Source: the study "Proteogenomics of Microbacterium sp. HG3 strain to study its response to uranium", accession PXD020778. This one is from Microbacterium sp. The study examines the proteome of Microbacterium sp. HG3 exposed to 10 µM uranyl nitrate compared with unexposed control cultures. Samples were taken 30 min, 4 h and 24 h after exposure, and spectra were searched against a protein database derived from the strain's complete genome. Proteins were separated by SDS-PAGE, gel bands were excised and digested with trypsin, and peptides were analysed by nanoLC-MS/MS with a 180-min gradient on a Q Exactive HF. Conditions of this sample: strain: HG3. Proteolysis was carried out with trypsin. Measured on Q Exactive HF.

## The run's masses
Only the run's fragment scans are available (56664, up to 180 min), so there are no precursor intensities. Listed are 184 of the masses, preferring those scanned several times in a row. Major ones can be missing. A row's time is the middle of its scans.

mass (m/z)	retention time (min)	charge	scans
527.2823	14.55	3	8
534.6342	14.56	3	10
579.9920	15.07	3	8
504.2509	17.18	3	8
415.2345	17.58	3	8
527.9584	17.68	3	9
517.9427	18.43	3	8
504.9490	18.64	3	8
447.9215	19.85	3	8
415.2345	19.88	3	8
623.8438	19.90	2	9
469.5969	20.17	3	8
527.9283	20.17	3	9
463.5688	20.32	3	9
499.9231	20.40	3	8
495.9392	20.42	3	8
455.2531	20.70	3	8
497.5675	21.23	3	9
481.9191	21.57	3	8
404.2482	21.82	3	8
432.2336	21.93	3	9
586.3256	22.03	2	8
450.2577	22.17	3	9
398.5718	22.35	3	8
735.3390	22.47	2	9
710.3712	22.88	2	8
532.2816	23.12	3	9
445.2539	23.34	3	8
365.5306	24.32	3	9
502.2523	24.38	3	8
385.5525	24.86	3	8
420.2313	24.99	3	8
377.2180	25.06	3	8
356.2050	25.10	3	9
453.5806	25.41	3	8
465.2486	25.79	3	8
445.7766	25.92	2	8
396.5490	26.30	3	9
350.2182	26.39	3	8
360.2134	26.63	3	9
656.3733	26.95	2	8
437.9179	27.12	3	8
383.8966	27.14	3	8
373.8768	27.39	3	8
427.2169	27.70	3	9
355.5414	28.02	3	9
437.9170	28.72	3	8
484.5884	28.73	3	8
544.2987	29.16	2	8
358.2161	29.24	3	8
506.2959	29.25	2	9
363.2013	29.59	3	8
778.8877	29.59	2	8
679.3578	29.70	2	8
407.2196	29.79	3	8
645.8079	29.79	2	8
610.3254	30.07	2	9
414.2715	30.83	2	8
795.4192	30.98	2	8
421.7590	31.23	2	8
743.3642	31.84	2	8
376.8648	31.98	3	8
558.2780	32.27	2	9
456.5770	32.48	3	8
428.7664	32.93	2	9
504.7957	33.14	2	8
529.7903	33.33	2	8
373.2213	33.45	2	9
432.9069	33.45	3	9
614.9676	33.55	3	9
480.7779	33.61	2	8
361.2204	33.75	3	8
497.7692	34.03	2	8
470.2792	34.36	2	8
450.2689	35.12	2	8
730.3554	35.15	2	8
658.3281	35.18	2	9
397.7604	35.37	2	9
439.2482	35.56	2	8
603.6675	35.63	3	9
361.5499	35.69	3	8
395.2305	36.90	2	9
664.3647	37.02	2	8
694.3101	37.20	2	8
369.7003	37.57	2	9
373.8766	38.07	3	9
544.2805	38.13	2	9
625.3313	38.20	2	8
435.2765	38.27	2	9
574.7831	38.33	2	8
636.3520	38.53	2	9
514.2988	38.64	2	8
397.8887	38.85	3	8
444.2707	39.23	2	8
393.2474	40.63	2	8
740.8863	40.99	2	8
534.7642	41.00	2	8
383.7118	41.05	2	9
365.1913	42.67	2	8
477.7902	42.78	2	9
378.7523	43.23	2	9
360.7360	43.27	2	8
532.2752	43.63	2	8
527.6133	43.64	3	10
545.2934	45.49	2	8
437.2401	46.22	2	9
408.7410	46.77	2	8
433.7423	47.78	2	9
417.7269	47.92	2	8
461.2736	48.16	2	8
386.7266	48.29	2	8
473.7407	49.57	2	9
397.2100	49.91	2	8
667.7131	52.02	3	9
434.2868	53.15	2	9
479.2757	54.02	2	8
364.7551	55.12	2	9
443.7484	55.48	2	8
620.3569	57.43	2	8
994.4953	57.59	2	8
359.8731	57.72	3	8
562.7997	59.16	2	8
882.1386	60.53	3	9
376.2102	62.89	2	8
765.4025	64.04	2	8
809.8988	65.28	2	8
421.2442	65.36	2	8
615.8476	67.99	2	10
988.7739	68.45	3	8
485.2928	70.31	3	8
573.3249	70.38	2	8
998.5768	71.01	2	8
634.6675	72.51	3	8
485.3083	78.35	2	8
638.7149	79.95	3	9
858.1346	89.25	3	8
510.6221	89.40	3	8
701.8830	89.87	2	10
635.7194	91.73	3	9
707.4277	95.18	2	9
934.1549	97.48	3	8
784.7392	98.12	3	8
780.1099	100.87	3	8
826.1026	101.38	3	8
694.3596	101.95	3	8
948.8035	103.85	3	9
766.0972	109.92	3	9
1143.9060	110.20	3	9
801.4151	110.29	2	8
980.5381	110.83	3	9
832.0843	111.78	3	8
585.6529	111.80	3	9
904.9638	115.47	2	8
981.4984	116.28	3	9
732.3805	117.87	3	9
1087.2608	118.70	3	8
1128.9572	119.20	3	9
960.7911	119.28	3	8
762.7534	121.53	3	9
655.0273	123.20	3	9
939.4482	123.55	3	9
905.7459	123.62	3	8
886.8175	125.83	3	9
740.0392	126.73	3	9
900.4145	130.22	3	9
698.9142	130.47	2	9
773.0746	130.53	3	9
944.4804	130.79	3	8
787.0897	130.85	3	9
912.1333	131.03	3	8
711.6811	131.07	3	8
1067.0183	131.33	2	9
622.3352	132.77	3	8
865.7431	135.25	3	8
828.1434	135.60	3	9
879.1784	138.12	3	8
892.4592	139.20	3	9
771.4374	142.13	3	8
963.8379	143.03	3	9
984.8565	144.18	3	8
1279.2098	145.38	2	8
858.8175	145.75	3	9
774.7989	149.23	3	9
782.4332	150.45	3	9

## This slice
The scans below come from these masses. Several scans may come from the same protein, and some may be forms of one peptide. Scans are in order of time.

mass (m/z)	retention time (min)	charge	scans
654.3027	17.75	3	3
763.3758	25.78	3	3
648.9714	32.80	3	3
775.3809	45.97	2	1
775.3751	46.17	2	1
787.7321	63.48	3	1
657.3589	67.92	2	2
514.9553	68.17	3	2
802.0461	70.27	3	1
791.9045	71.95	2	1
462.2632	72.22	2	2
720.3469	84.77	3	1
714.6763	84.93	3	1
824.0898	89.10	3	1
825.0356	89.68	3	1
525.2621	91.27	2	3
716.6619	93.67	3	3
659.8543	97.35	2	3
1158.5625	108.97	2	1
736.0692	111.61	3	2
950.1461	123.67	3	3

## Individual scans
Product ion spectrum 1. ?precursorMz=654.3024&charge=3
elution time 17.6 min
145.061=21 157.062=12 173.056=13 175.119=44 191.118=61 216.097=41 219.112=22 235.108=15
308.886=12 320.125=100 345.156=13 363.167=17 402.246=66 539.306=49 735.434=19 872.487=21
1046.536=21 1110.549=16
Candidate: GDFASGASSASSHM[Oxidation]IHGGIR (confidence 90%)
Ions assigned: b3 at 320.125, y4 at 402.246, internal FA-CO at 191.118, y5 at 539.306, y1 at 175.119, internal ASG at 216.097, internal FA at 219.112, a2 at 145.061, y8-CH4SO at 872.487, internal FASG at 363.167, y10 at 1110.549, b2 at 173.056

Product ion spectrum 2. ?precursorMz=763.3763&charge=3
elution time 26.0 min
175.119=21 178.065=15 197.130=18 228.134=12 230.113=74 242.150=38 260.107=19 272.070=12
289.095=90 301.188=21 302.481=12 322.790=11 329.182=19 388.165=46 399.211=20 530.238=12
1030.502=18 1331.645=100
Candidate: AAVC[Carbamidomethyl]QVTGAVPGFGHNVSHSHR (confidence 90%)
Protein: 50S ribosomal protein L28 (rpmB, A0ACD4B566, Microbacterium maritypicum)
Ions assigned: y12 at 1331.645, internal TGA at 230.113, internal VC[Carbamidomethyl]Q at 388.165, b3 at 242.150, y1 at 175.119, y3 at 399.211, internal QVT at 329.182, y9 at 1030.502, internal GAV at 228.134, b5 at 530.238

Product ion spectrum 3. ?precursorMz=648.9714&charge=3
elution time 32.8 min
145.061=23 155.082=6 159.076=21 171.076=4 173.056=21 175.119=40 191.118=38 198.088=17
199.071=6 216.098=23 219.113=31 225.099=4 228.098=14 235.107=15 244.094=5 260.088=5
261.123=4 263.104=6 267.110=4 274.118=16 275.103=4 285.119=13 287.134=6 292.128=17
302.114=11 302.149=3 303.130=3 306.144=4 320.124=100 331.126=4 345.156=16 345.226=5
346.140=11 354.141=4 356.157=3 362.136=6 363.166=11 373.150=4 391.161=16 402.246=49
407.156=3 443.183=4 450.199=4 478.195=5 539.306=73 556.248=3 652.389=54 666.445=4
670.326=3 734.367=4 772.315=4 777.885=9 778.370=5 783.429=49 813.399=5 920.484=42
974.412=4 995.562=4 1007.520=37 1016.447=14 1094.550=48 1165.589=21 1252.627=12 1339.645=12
Relative to scan 1, the neutral mass is about 15.99 Da lighter. Shared peaks include that scan's b2, b3, y1, y4 and y5. Shifted by that mass: that scan's y10 to 1094.550.
Candidate: GDFASGASSASSHMIHGGIR (confidence 99%)
Ions assigned: b3 at 320.124, y5 at 539.306, y6 at 652.389, y7 at 783.429, y4 at 402.246, y10 at 1094.550, y8 at 920.484, y1 at 175.119, internal FA-CO at 191.118, y9 at 1007.520, internal FA at 219.113, a2 at 145.061, internal ASG at 216.098, internal AS at 159.076, b2 at 173.056, y11 at 1165.589, internal ASG-H2O at 198.088, a3 at 292.128, b4 at 391.161, internal DF-CO at 235.107, y13 at 1339.645, y12 at 1252.627, a4 at 363.166, b3-H2O at 302.114, y16^2 at 777.885, internal ASGA at 287.134, internal DF at 263.104, y3 at 345.226, b5 at 478.195, y17^2 at 813.399, y15^2 at 734.367, b4-H2O at 373.150, internal SH at 225.099, internal FAS at 306.144, a5 at 450.199, y13^2 at 670.326, internal SGAS at 303.130

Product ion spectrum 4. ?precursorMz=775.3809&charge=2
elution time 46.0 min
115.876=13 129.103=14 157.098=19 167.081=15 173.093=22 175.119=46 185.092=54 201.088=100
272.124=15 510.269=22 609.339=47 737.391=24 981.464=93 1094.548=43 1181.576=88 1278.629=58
Candidate: AEAPSIDEQVTAYR (confidence 99%)
Ions assigned: b2 at 201.088, y8 at 981.464, y10 at 1181.576, y11 at 1278.629, internal PS at 185.092, y5 at 609.339, y1 at 175.119, y9 at 1094.548, y6 at 737.391, a2 at 173.093, y4 at 510.269, internal PS-CO at 157.098, b3 at 272.124, internal PS-H2O at 167.081

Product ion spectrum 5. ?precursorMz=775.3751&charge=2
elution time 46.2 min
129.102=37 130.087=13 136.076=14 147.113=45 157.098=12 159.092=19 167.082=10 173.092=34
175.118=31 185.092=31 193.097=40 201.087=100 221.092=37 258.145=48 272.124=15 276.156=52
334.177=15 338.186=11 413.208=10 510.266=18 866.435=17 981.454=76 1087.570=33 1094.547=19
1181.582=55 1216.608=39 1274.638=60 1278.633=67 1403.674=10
Same precursor as scan 4 and at about the same time. Shared peaks include that scan's b2, b3, y1, y4, y8, y9, y10 and y11.
Candidate: AEAPSIDEQVTAYR (confidence 99%)
Ions assigned: b2 at 201.087, y8 at 981.454, y11 at 1278.633, y10 at 1181.582, a2 at 173.092, internal PS at 185.092, y1 at 175.118, y9 at 1094.547, y4 at 510.266, y7 at 866.435, b3 at 272.124, immonium Y at 136.076, internal PS-CO at 157.098, y2 at 338.186, internal PS-H2O at 167.082
Probably co-isolated: GYIEGQLRELDEK (2+), giving y1 at 147.113, b2 at 221.092, y2 at 276.156, b3 at 334.177, y9 at 1087.570, b11 at 1274.638, b12 at 1403.674

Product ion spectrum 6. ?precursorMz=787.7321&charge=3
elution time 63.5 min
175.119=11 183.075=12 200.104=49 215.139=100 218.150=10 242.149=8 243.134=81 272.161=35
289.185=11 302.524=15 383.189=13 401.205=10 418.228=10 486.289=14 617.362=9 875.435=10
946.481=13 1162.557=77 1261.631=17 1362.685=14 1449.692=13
Candidate: LETGLAQAQSTVSEAEEKAEAAK (confidence 99%)
Ions assigned: a2 at 215.139, b2 at 243.134, y11 at 1162.557, internal AQ at 200.104, y3-NH3 at 272.161, y12 at 1261.631, y13 at 1362.685, y14 at 1449.692, b4-H2O at 383.189, y9 at 946.481, y3 at 289.185, y2 at 218.150, y4 at 418.228, b4 at 401.205, y8 at 875.435, y6 at 617.362, internal GLA at 242.149

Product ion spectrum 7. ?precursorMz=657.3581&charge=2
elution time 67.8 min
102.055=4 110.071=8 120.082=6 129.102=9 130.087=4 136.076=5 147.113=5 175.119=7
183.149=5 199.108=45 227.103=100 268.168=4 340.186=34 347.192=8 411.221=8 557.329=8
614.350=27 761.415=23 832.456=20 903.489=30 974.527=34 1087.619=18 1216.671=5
Candidate: PELAAAFGPIAEK (confidence 99%)
Ions assigned: b2 at 227.103, a2 at 199.108, b3 at 340.186, y10 at 974.527, y9 at 903.489, y6 at 614.350, y7 at 761.415, y8 at 832.456, y11 at 1087.619, y1-H2O at 129.102, b4 at 411.221, y3 at 347.192, y5 at 557.329, immonium F at 120.082, y1 at 147.113, y12 at 1216.671, immonium E at 102.055, y1-NH3 at 130.087

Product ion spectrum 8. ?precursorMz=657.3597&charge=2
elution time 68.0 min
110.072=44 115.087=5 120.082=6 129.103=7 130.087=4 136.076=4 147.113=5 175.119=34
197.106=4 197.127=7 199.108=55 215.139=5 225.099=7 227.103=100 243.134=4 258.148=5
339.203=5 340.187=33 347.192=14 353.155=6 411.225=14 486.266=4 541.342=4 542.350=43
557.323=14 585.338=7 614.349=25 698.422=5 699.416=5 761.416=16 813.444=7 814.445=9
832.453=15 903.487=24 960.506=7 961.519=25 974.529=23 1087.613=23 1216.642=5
Same precursor as scan 7 and at about the same time. Shared peaks include that scan's y3, y5, y6, y7, y8, y9, y10 and y11.
Candidate: PELAAAFGPIAEK (confidence 99%)
Ions assigned: b2 at 227.103, a2 at 199.108, b3 at 340.187, y6 at 614.349, y9 at 903.487, y11 at 1087.613, y10 at 974.529, y7 at 761.416, y8 at 832.453, y5 at 557.323, b4 at 411.225, y3 at 347.192, y8-H2O at 814.445, y1-H2O at 129.103, immonium F at 120.082, y12 at 1216.642, internal GPIA at 339.203, internal EL-CO at 215.139, y1 at 147.113, y2-H2O at 258.148, y1-NH3 at 130.087, internal EL at 243.134

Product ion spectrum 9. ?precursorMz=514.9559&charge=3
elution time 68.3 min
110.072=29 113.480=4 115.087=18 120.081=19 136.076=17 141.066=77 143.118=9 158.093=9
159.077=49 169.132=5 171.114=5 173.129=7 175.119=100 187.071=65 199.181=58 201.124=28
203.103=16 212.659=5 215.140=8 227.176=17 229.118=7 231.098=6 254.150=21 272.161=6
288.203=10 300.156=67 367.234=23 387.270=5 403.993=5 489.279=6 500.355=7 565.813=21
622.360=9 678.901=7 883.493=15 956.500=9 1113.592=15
Candidate: ADLITEDERLVLR (confidence 99%)
Ions assigned: y1 at 175.119, b3 at 300.156, b2 at 187.071, internal LI-CO at 199.181, a2 at 159.077, internal DL-CO at 201.124, y9^2 at 565.813, internal LI at 227.176, internal TE-CO at 203.103, y7-NH3 at 883.493, y9-NH3 at 1113.592, y2 at 288.203, y10^2 at 622.360, y1-NH3 at 158.093, internal IT at 215.140, y11^2 at 678.901, y4 at 500.355, internal DL at 229.118, a3 at 272.161, internal TE at 231.098, y3 at 387.270

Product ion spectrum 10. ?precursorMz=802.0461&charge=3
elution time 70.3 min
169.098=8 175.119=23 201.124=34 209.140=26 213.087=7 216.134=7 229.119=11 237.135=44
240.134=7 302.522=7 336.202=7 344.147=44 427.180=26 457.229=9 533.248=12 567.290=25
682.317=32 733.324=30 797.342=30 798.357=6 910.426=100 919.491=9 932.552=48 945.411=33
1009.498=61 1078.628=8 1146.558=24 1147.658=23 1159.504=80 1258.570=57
Candidate: RFNDEAPDVDVHVLDDFSTGR (confidence 99%)
Ions assigned: y8 at 910.426, b10 at 1159.504, y9 at 1009.498, b11 at 1258.570, internal VH at 237.135, internal LDD at 344.147, internal LD-CO at 201.124, b8 at 945.411, y6 at 682.317, y7 at 797.342, b6 at 733.324, internal VH-CO at 209.140, internal PDVD at 427.180, y5 at 567.290, y10 at 1146.558, y1 at 175.119, b4 at 533.248, internal LD at 229.119, internal AP at 169.098, internal PD at 213.087, internal VHV at 336.202

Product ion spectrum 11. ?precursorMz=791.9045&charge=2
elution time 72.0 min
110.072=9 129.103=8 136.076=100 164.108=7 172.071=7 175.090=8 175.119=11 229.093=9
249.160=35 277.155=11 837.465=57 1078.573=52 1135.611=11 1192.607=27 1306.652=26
Candidate: YLNGGPGSPAFAYLR (confidence 90%)
Protein: Kynureninase (PWF71_14335, A0AAJ6AMB6, Microbacterium maritypicum)
Ions assigned: immonium Y at 136.076, y7 at 837.465, y10 at 1078.573, a2 at 249.160, y12 at 1192.607, y13 at 1306.652, b2 at 277.155, y1 at 175.119, internal NGG at 229.093, internal NG at 172.071

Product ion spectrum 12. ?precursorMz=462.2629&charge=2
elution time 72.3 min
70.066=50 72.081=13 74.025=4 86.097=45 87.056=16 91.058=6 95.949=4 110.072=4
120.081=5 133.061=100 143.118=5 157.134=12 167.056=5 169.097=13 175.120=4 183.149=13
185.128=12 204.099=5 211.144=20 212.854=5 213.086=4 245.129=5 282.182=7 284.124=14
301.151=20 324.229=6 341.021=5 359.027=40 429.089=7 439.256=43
Candidate: LAPLLDPAN (confidence 98%)
Ions assigned: y1 at 133.061, immonium P at 70.066, immonium L/I at 86.097, internal PLLD at 439.256, internal PL at 211.144, y3 at 301.151, immonium N at 87.056, y3-NH3 at 284.124, internal AP at 169.097, internal PL-CO at 183.149, b2 at 185.128, a2 at 157.134, b3 at 282.182, internal PLL at 324.229, y2 at 204.099, internal DP at 213.086

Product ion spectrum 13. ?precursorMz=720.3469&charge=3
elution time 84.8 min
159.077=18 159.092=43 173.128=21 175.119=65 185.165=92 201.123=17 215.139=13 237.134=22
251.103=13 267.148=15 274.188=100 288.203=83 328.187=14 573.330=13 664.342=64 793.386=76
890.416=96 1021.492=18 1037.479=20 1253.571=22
Candidate: RLM[Oxidation]TEWGFTDLEFQDVR (confidence 99%)
Ions assigned: y2 at 274.188, b7 at 890.416, y6 at 793.386, y1 at 175.119, y5 at 664.342, immonium W at 159.092, b10 at 1253.571, b8 at 1037.479, y8 at 1021.492

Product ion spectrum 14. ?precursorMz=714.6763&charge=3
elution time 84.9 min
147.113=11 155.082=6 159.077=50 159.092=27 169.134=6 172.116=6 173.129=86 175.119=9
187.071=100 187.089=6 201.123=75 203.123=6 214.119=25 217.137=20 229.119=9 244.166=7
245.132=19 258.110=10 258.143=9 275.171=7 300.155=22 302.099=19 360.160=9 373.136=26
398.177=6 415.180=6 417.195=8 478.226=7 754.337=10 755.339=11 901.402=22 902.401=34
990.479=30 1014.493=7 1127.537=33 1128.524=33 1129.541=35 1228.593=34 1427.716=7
Candidate: ADADLMVWLHGDTAEELQK (confidence 90%)
Protein: Chlorite dismutase family protein (NMQ05_16305, A0ACD4B4R4, Microbacterium maritypicum)
Ions assigned: b2 at 187.071, a2 at 159.077, b8 at 902.401, y10 at 1127.537, y9 at 990.479, immonium W at 159.092, b4 at 373.136, internal ADL at 300.155, internal DAD at 302.099, y1 at 147.113, b3 at 258.110, internal DLM at 360.160, y2-NH3 at 258.143, internal MVW at 417.195, y2 at 275.171, internal DADL at 415.180

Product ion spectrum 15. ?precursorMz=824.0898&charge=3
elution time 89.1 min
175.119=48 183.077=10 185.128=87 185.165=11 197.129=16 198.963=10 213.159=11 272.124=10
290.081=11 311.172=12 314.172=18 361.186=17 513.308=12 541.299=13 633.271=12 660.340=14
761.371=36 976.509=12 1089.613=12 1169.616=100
Candidate: ALEAGVPVFC[Carbamidomethyl]EKPLAIDLADADR (confidence 90%)
Ions assigned: y11 at 1169.616, b2 at 185.128, y1 at 175.119, internal PVFC[Carbamidomethyl]EK at 761.371, b3 at 314.172, y3 at 361.186, internal VP at 197.129, y6 at 660.340, b6 at 541.299, a6 at 513.308, internal PVFC[Carbamidomethyl]E at 633.271, internal C[Carbamidomethyl]E at 290.081

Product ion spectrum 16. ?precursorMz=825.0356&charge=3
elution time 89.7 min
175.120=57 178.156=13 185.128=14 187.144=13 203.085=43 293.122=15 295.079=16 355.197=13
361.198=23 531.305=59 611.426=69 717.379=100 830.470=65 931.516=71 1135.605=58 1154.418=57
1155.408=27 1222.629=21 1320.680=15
Candidate: M[Oxidation]M[Oxidation]SEERDENPSGFTLWAVWR (confidence 99%)
Protein: Chlorite dismutase family protein (NMQ05_16305, A0ACD4B4R4, Microbacterium maritypicum)
Ions assigned: y5 at 717.379, y7 at 931.516, y6 at 830.470, y4 at 531.305, y9 at 1135.605, b9 at 1154.418, y1 at 175.120, y2 at 361.198, y10 at 1222.629, b2 at 295.079

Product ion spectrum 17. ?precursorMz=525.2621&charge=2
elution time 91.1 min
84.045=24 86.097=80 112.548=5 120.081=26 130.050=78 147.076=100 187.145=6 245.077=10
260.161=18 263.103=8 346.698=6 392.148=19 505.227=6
Candidate: FDEIADVLQ (confidence 99%)
Protein: Chlorite dismutase family protein (NMQ05_16305, A0ACD4B4R4, Microbacterium maritypicum)
Ions assigned: y1 at 147.076, immonium L/I at 86.097, y1-NH3 at 130.050, immonium F at 120.081, immonium E-H2O at 84.045, b3 at 392.148, y2 at 260.161, internal DE at 245.077, b2 at 263.103, b4 at 505.227

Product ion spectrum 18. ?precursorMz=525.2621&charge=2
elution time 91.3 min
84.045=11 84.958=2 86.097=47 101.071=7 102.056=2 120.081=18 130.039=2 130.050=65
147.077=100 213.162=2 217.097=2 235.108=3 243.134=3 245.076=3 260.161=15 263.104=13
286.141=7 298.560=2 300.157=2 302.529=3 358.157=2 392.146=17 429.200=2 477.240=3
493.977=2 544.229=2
The same precursor as scan 17 and at about the same time. Recurring here: scan 17's b2, b3, y1 and y2.
Candidate: FDEIADVLQ (confidence 98%)
Protein: Chlorite dismutase family protein (NMQ05_16305, A0ACD4B4R4, Microbacterium maritypicum)
Ions assigned: y1 at 147.077, y1-NH3 at 130.050, immonium L/I at 86.097, immonium F at 120.081, b3 at 392.146, y2 at 260.161, b2 at 263.104, immonium E-H2O at 84.045, immonium Q at 101.071, internal ADV at 286.141, y2-NH3 at 243.134, a2 at 235.108, internal DE at 245.076, internal DEIA at 429.200, immonium E at 102.056, internal IAD at 300.157

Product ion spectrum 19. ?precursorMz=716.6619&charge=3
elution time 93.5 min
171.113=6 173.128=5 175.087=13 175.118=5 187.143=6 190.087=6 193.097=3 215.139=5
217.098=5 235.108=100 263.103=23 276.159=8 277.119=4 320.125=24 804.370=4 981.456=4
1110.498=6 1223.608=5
Candidate: DFGLTDFELELSM[Oxidation]KDDEK (confidence 90%)
Ions assigned: a2 at 235.108, b3 at 320.125, b2 at 263.103, y2 at 276.159, y9 at 1110.498, internal GL at 171.113, internal LT-CO at 187.143, internal LT at 215.139, y8 at 981.456, y7-CH4SO at 804.370, internal FE at 277.119

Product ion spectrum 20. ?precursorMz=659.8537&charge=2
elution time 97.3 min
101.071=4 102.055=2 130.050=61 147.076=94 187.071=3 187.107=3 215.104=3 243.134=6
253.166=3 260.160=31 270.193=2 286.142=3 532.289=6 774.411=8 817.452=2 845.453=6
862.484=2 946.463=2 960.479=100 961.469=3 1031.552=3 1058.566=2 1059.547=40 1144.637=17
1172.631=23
Relative to scan 17, this peptide measures about 269.18 Da heavier. Shared peaks include scan 17's y1 and y2. Moved by the same mass: scan 17's b2 to 532.289 (b4 here), b4 to 774.411 (b6 here).
Candidate: LRFDEIADVLQ (confidence 99%)
Protein: Chlorite dismutase family protein (NMQ05_16305, A0ACD4B4R4, Microbacterium maritypicum)
Ions assigned: b8 at 960.479, y1 at 147.076, y1-NH3 at 130.050, b9 at 1059.547, y2 at 260.160, b10 at 1172.631, a10 at 1144.637, b6 at 774.411, b7 at 845.453, b4 at 532.289, y2-NH3 at 243.134, immonium Q at 101.071, a9 at 1031.552, internal AD at 187.071, internal DV-CO at 187.107, b2-NH3 at 253.166, internal ADV at 286.142, internal DV at 215.104, b2 at 270.193, immonium E at 102.055, a7 at 817.452

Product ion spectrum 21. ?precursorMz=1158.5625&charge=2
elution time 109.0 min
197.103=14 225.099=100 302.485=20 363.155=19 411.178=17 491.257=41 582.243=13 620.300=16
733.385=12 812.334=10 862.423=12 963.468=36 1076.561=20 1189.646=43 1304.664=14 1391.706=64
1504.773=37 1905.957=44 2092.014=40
Candidate: HSWGNTELSDLLTELEATSGR (confidence 80%); else SHWGNTELSDLLTELEATSGR (confidence 15%)
These differ by one swap of neighbours.
Ions assigned under the best match: b2 at 225.099, y13 at 1391.706, y18 at 1905.957, y11 at 1189.646, y5 at 491.257, y19 at 2092.014, y14 at 1504.773, y9 at 963.468, y10 at 1076.561, b3 at 411.178, y6 at 620.300, y12 at 1304.664, a2 at 197.103, b5 at 582.243, y7 at 733.385, y8 at 862.423, b7 at 812.334

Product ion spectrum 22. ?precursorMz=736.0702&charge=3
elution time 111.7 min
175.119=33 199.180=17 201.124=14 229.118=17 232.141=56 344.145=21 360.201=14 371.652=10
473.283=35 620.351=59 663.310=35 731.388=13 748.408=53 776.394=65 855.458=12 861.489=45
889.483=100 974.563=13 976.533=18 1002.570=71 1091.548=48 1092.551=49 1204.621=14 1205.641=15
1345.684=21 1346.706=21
Candidate: YREVDILLIDDIQFLQGR (confidence 99%)
Ions assigned: b7 at 889.483, b8 at 1002.570, b6 at 776.394, y5 at 620.351, y2 at 232.141, y6 at 748.408, y9 13C at 1092.551, y9 at 1091.548, y7 at 861.489, y4 at 473.283, b5 at 663.310, y1 at 175.119, b11 at 1345.684, internal EVD at 344.145, y8 at 976.533, internal EV at 229.118, y10 at 1204.621, y3 at 360.201, internal EV-CO at 201.124, y6-NH3 at 731.388, a8 at 974.563

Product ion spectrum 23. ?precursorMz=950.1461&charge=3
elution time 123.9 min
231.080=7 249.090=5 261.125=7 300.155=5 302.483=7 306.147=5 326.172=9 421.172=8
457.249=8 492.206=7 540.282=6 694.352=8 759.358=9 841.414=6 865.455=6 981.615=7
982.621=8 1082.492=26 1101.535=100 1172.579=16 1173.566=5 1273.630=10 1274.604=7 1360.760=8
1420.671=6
Candidate: unidentified

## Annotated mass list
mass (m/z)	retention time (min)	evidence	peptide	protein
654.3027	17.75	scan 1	GDFASGASSASSHM[Oxidation]IHGGIR	-
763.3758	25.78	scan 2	AAVC[Carbamidomethyl]QVTGAVPGFGHNVSHSHR	rpmB
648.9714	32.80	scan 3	GDFASGASSASSHMIHGGIR	-
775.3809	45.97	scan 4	AEAPSIDEQVTAYR	-
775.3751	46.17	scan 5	AEAPSIDEQVTAYR	-
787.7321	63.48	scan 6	LETGLAQAQSTVSEAEEKAEAAK	-
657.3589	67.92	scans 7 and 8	PELAAAFGPIAEK	-
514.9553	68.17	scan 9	ADLITEDERLVLR	-
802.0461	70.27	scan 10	RFNDEAPDVDVHVLDDFSTGR	-
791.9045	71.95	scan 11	YLNGGPGSPAFAYLR	Kynureninase (A0AAJ6AMB6)
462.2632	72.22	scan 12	LAPLLDPAN	-
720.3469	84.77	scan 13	RLM[Oxidation]TEWGFTDLEFQDVR	-
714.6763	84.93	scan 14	ADADLMVWLHGDTAEELQK	Chlorite dismutase family protein (A0ACD4B4R4)
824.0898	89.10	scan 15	ALEAGVPVFC[Carbamidomethyl]EKPLAIDLADADR	-
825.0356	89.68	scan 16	M[Oxidation]M[Oxidation]SEERDENPSGFTLWAVWR	Chlorite dismutase family protein (A0ACD4B4R4)
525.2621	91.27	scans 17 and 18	FDEIADVLQ	Chlorite dismutase family protein (A0ACD4B4R4)
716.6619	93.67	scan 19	DFGLTDFELELSM[Oxidation]KDDEK	-
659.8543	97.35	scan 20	LRFDEIADVLQ	Chlorite dismutase family protein (A0ACD4B4R4)
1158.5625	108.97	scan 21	HSWGNTELSDLLTELEATSGR (uncertain)	-
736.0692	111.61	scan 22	YREVDILLIDDIQFLQGR	-
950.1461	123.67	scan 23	unknown	-

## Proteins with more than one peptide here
- Scans 14, 16, 17, 18 and 20: 4 peptides of Chlorite dismutase family protein (NMQ05_16305, A0ACD4B4R4, Microbacterium maritypicum). These scans cover residues 1-20, 60-78 and 216-226 of its 226 residues.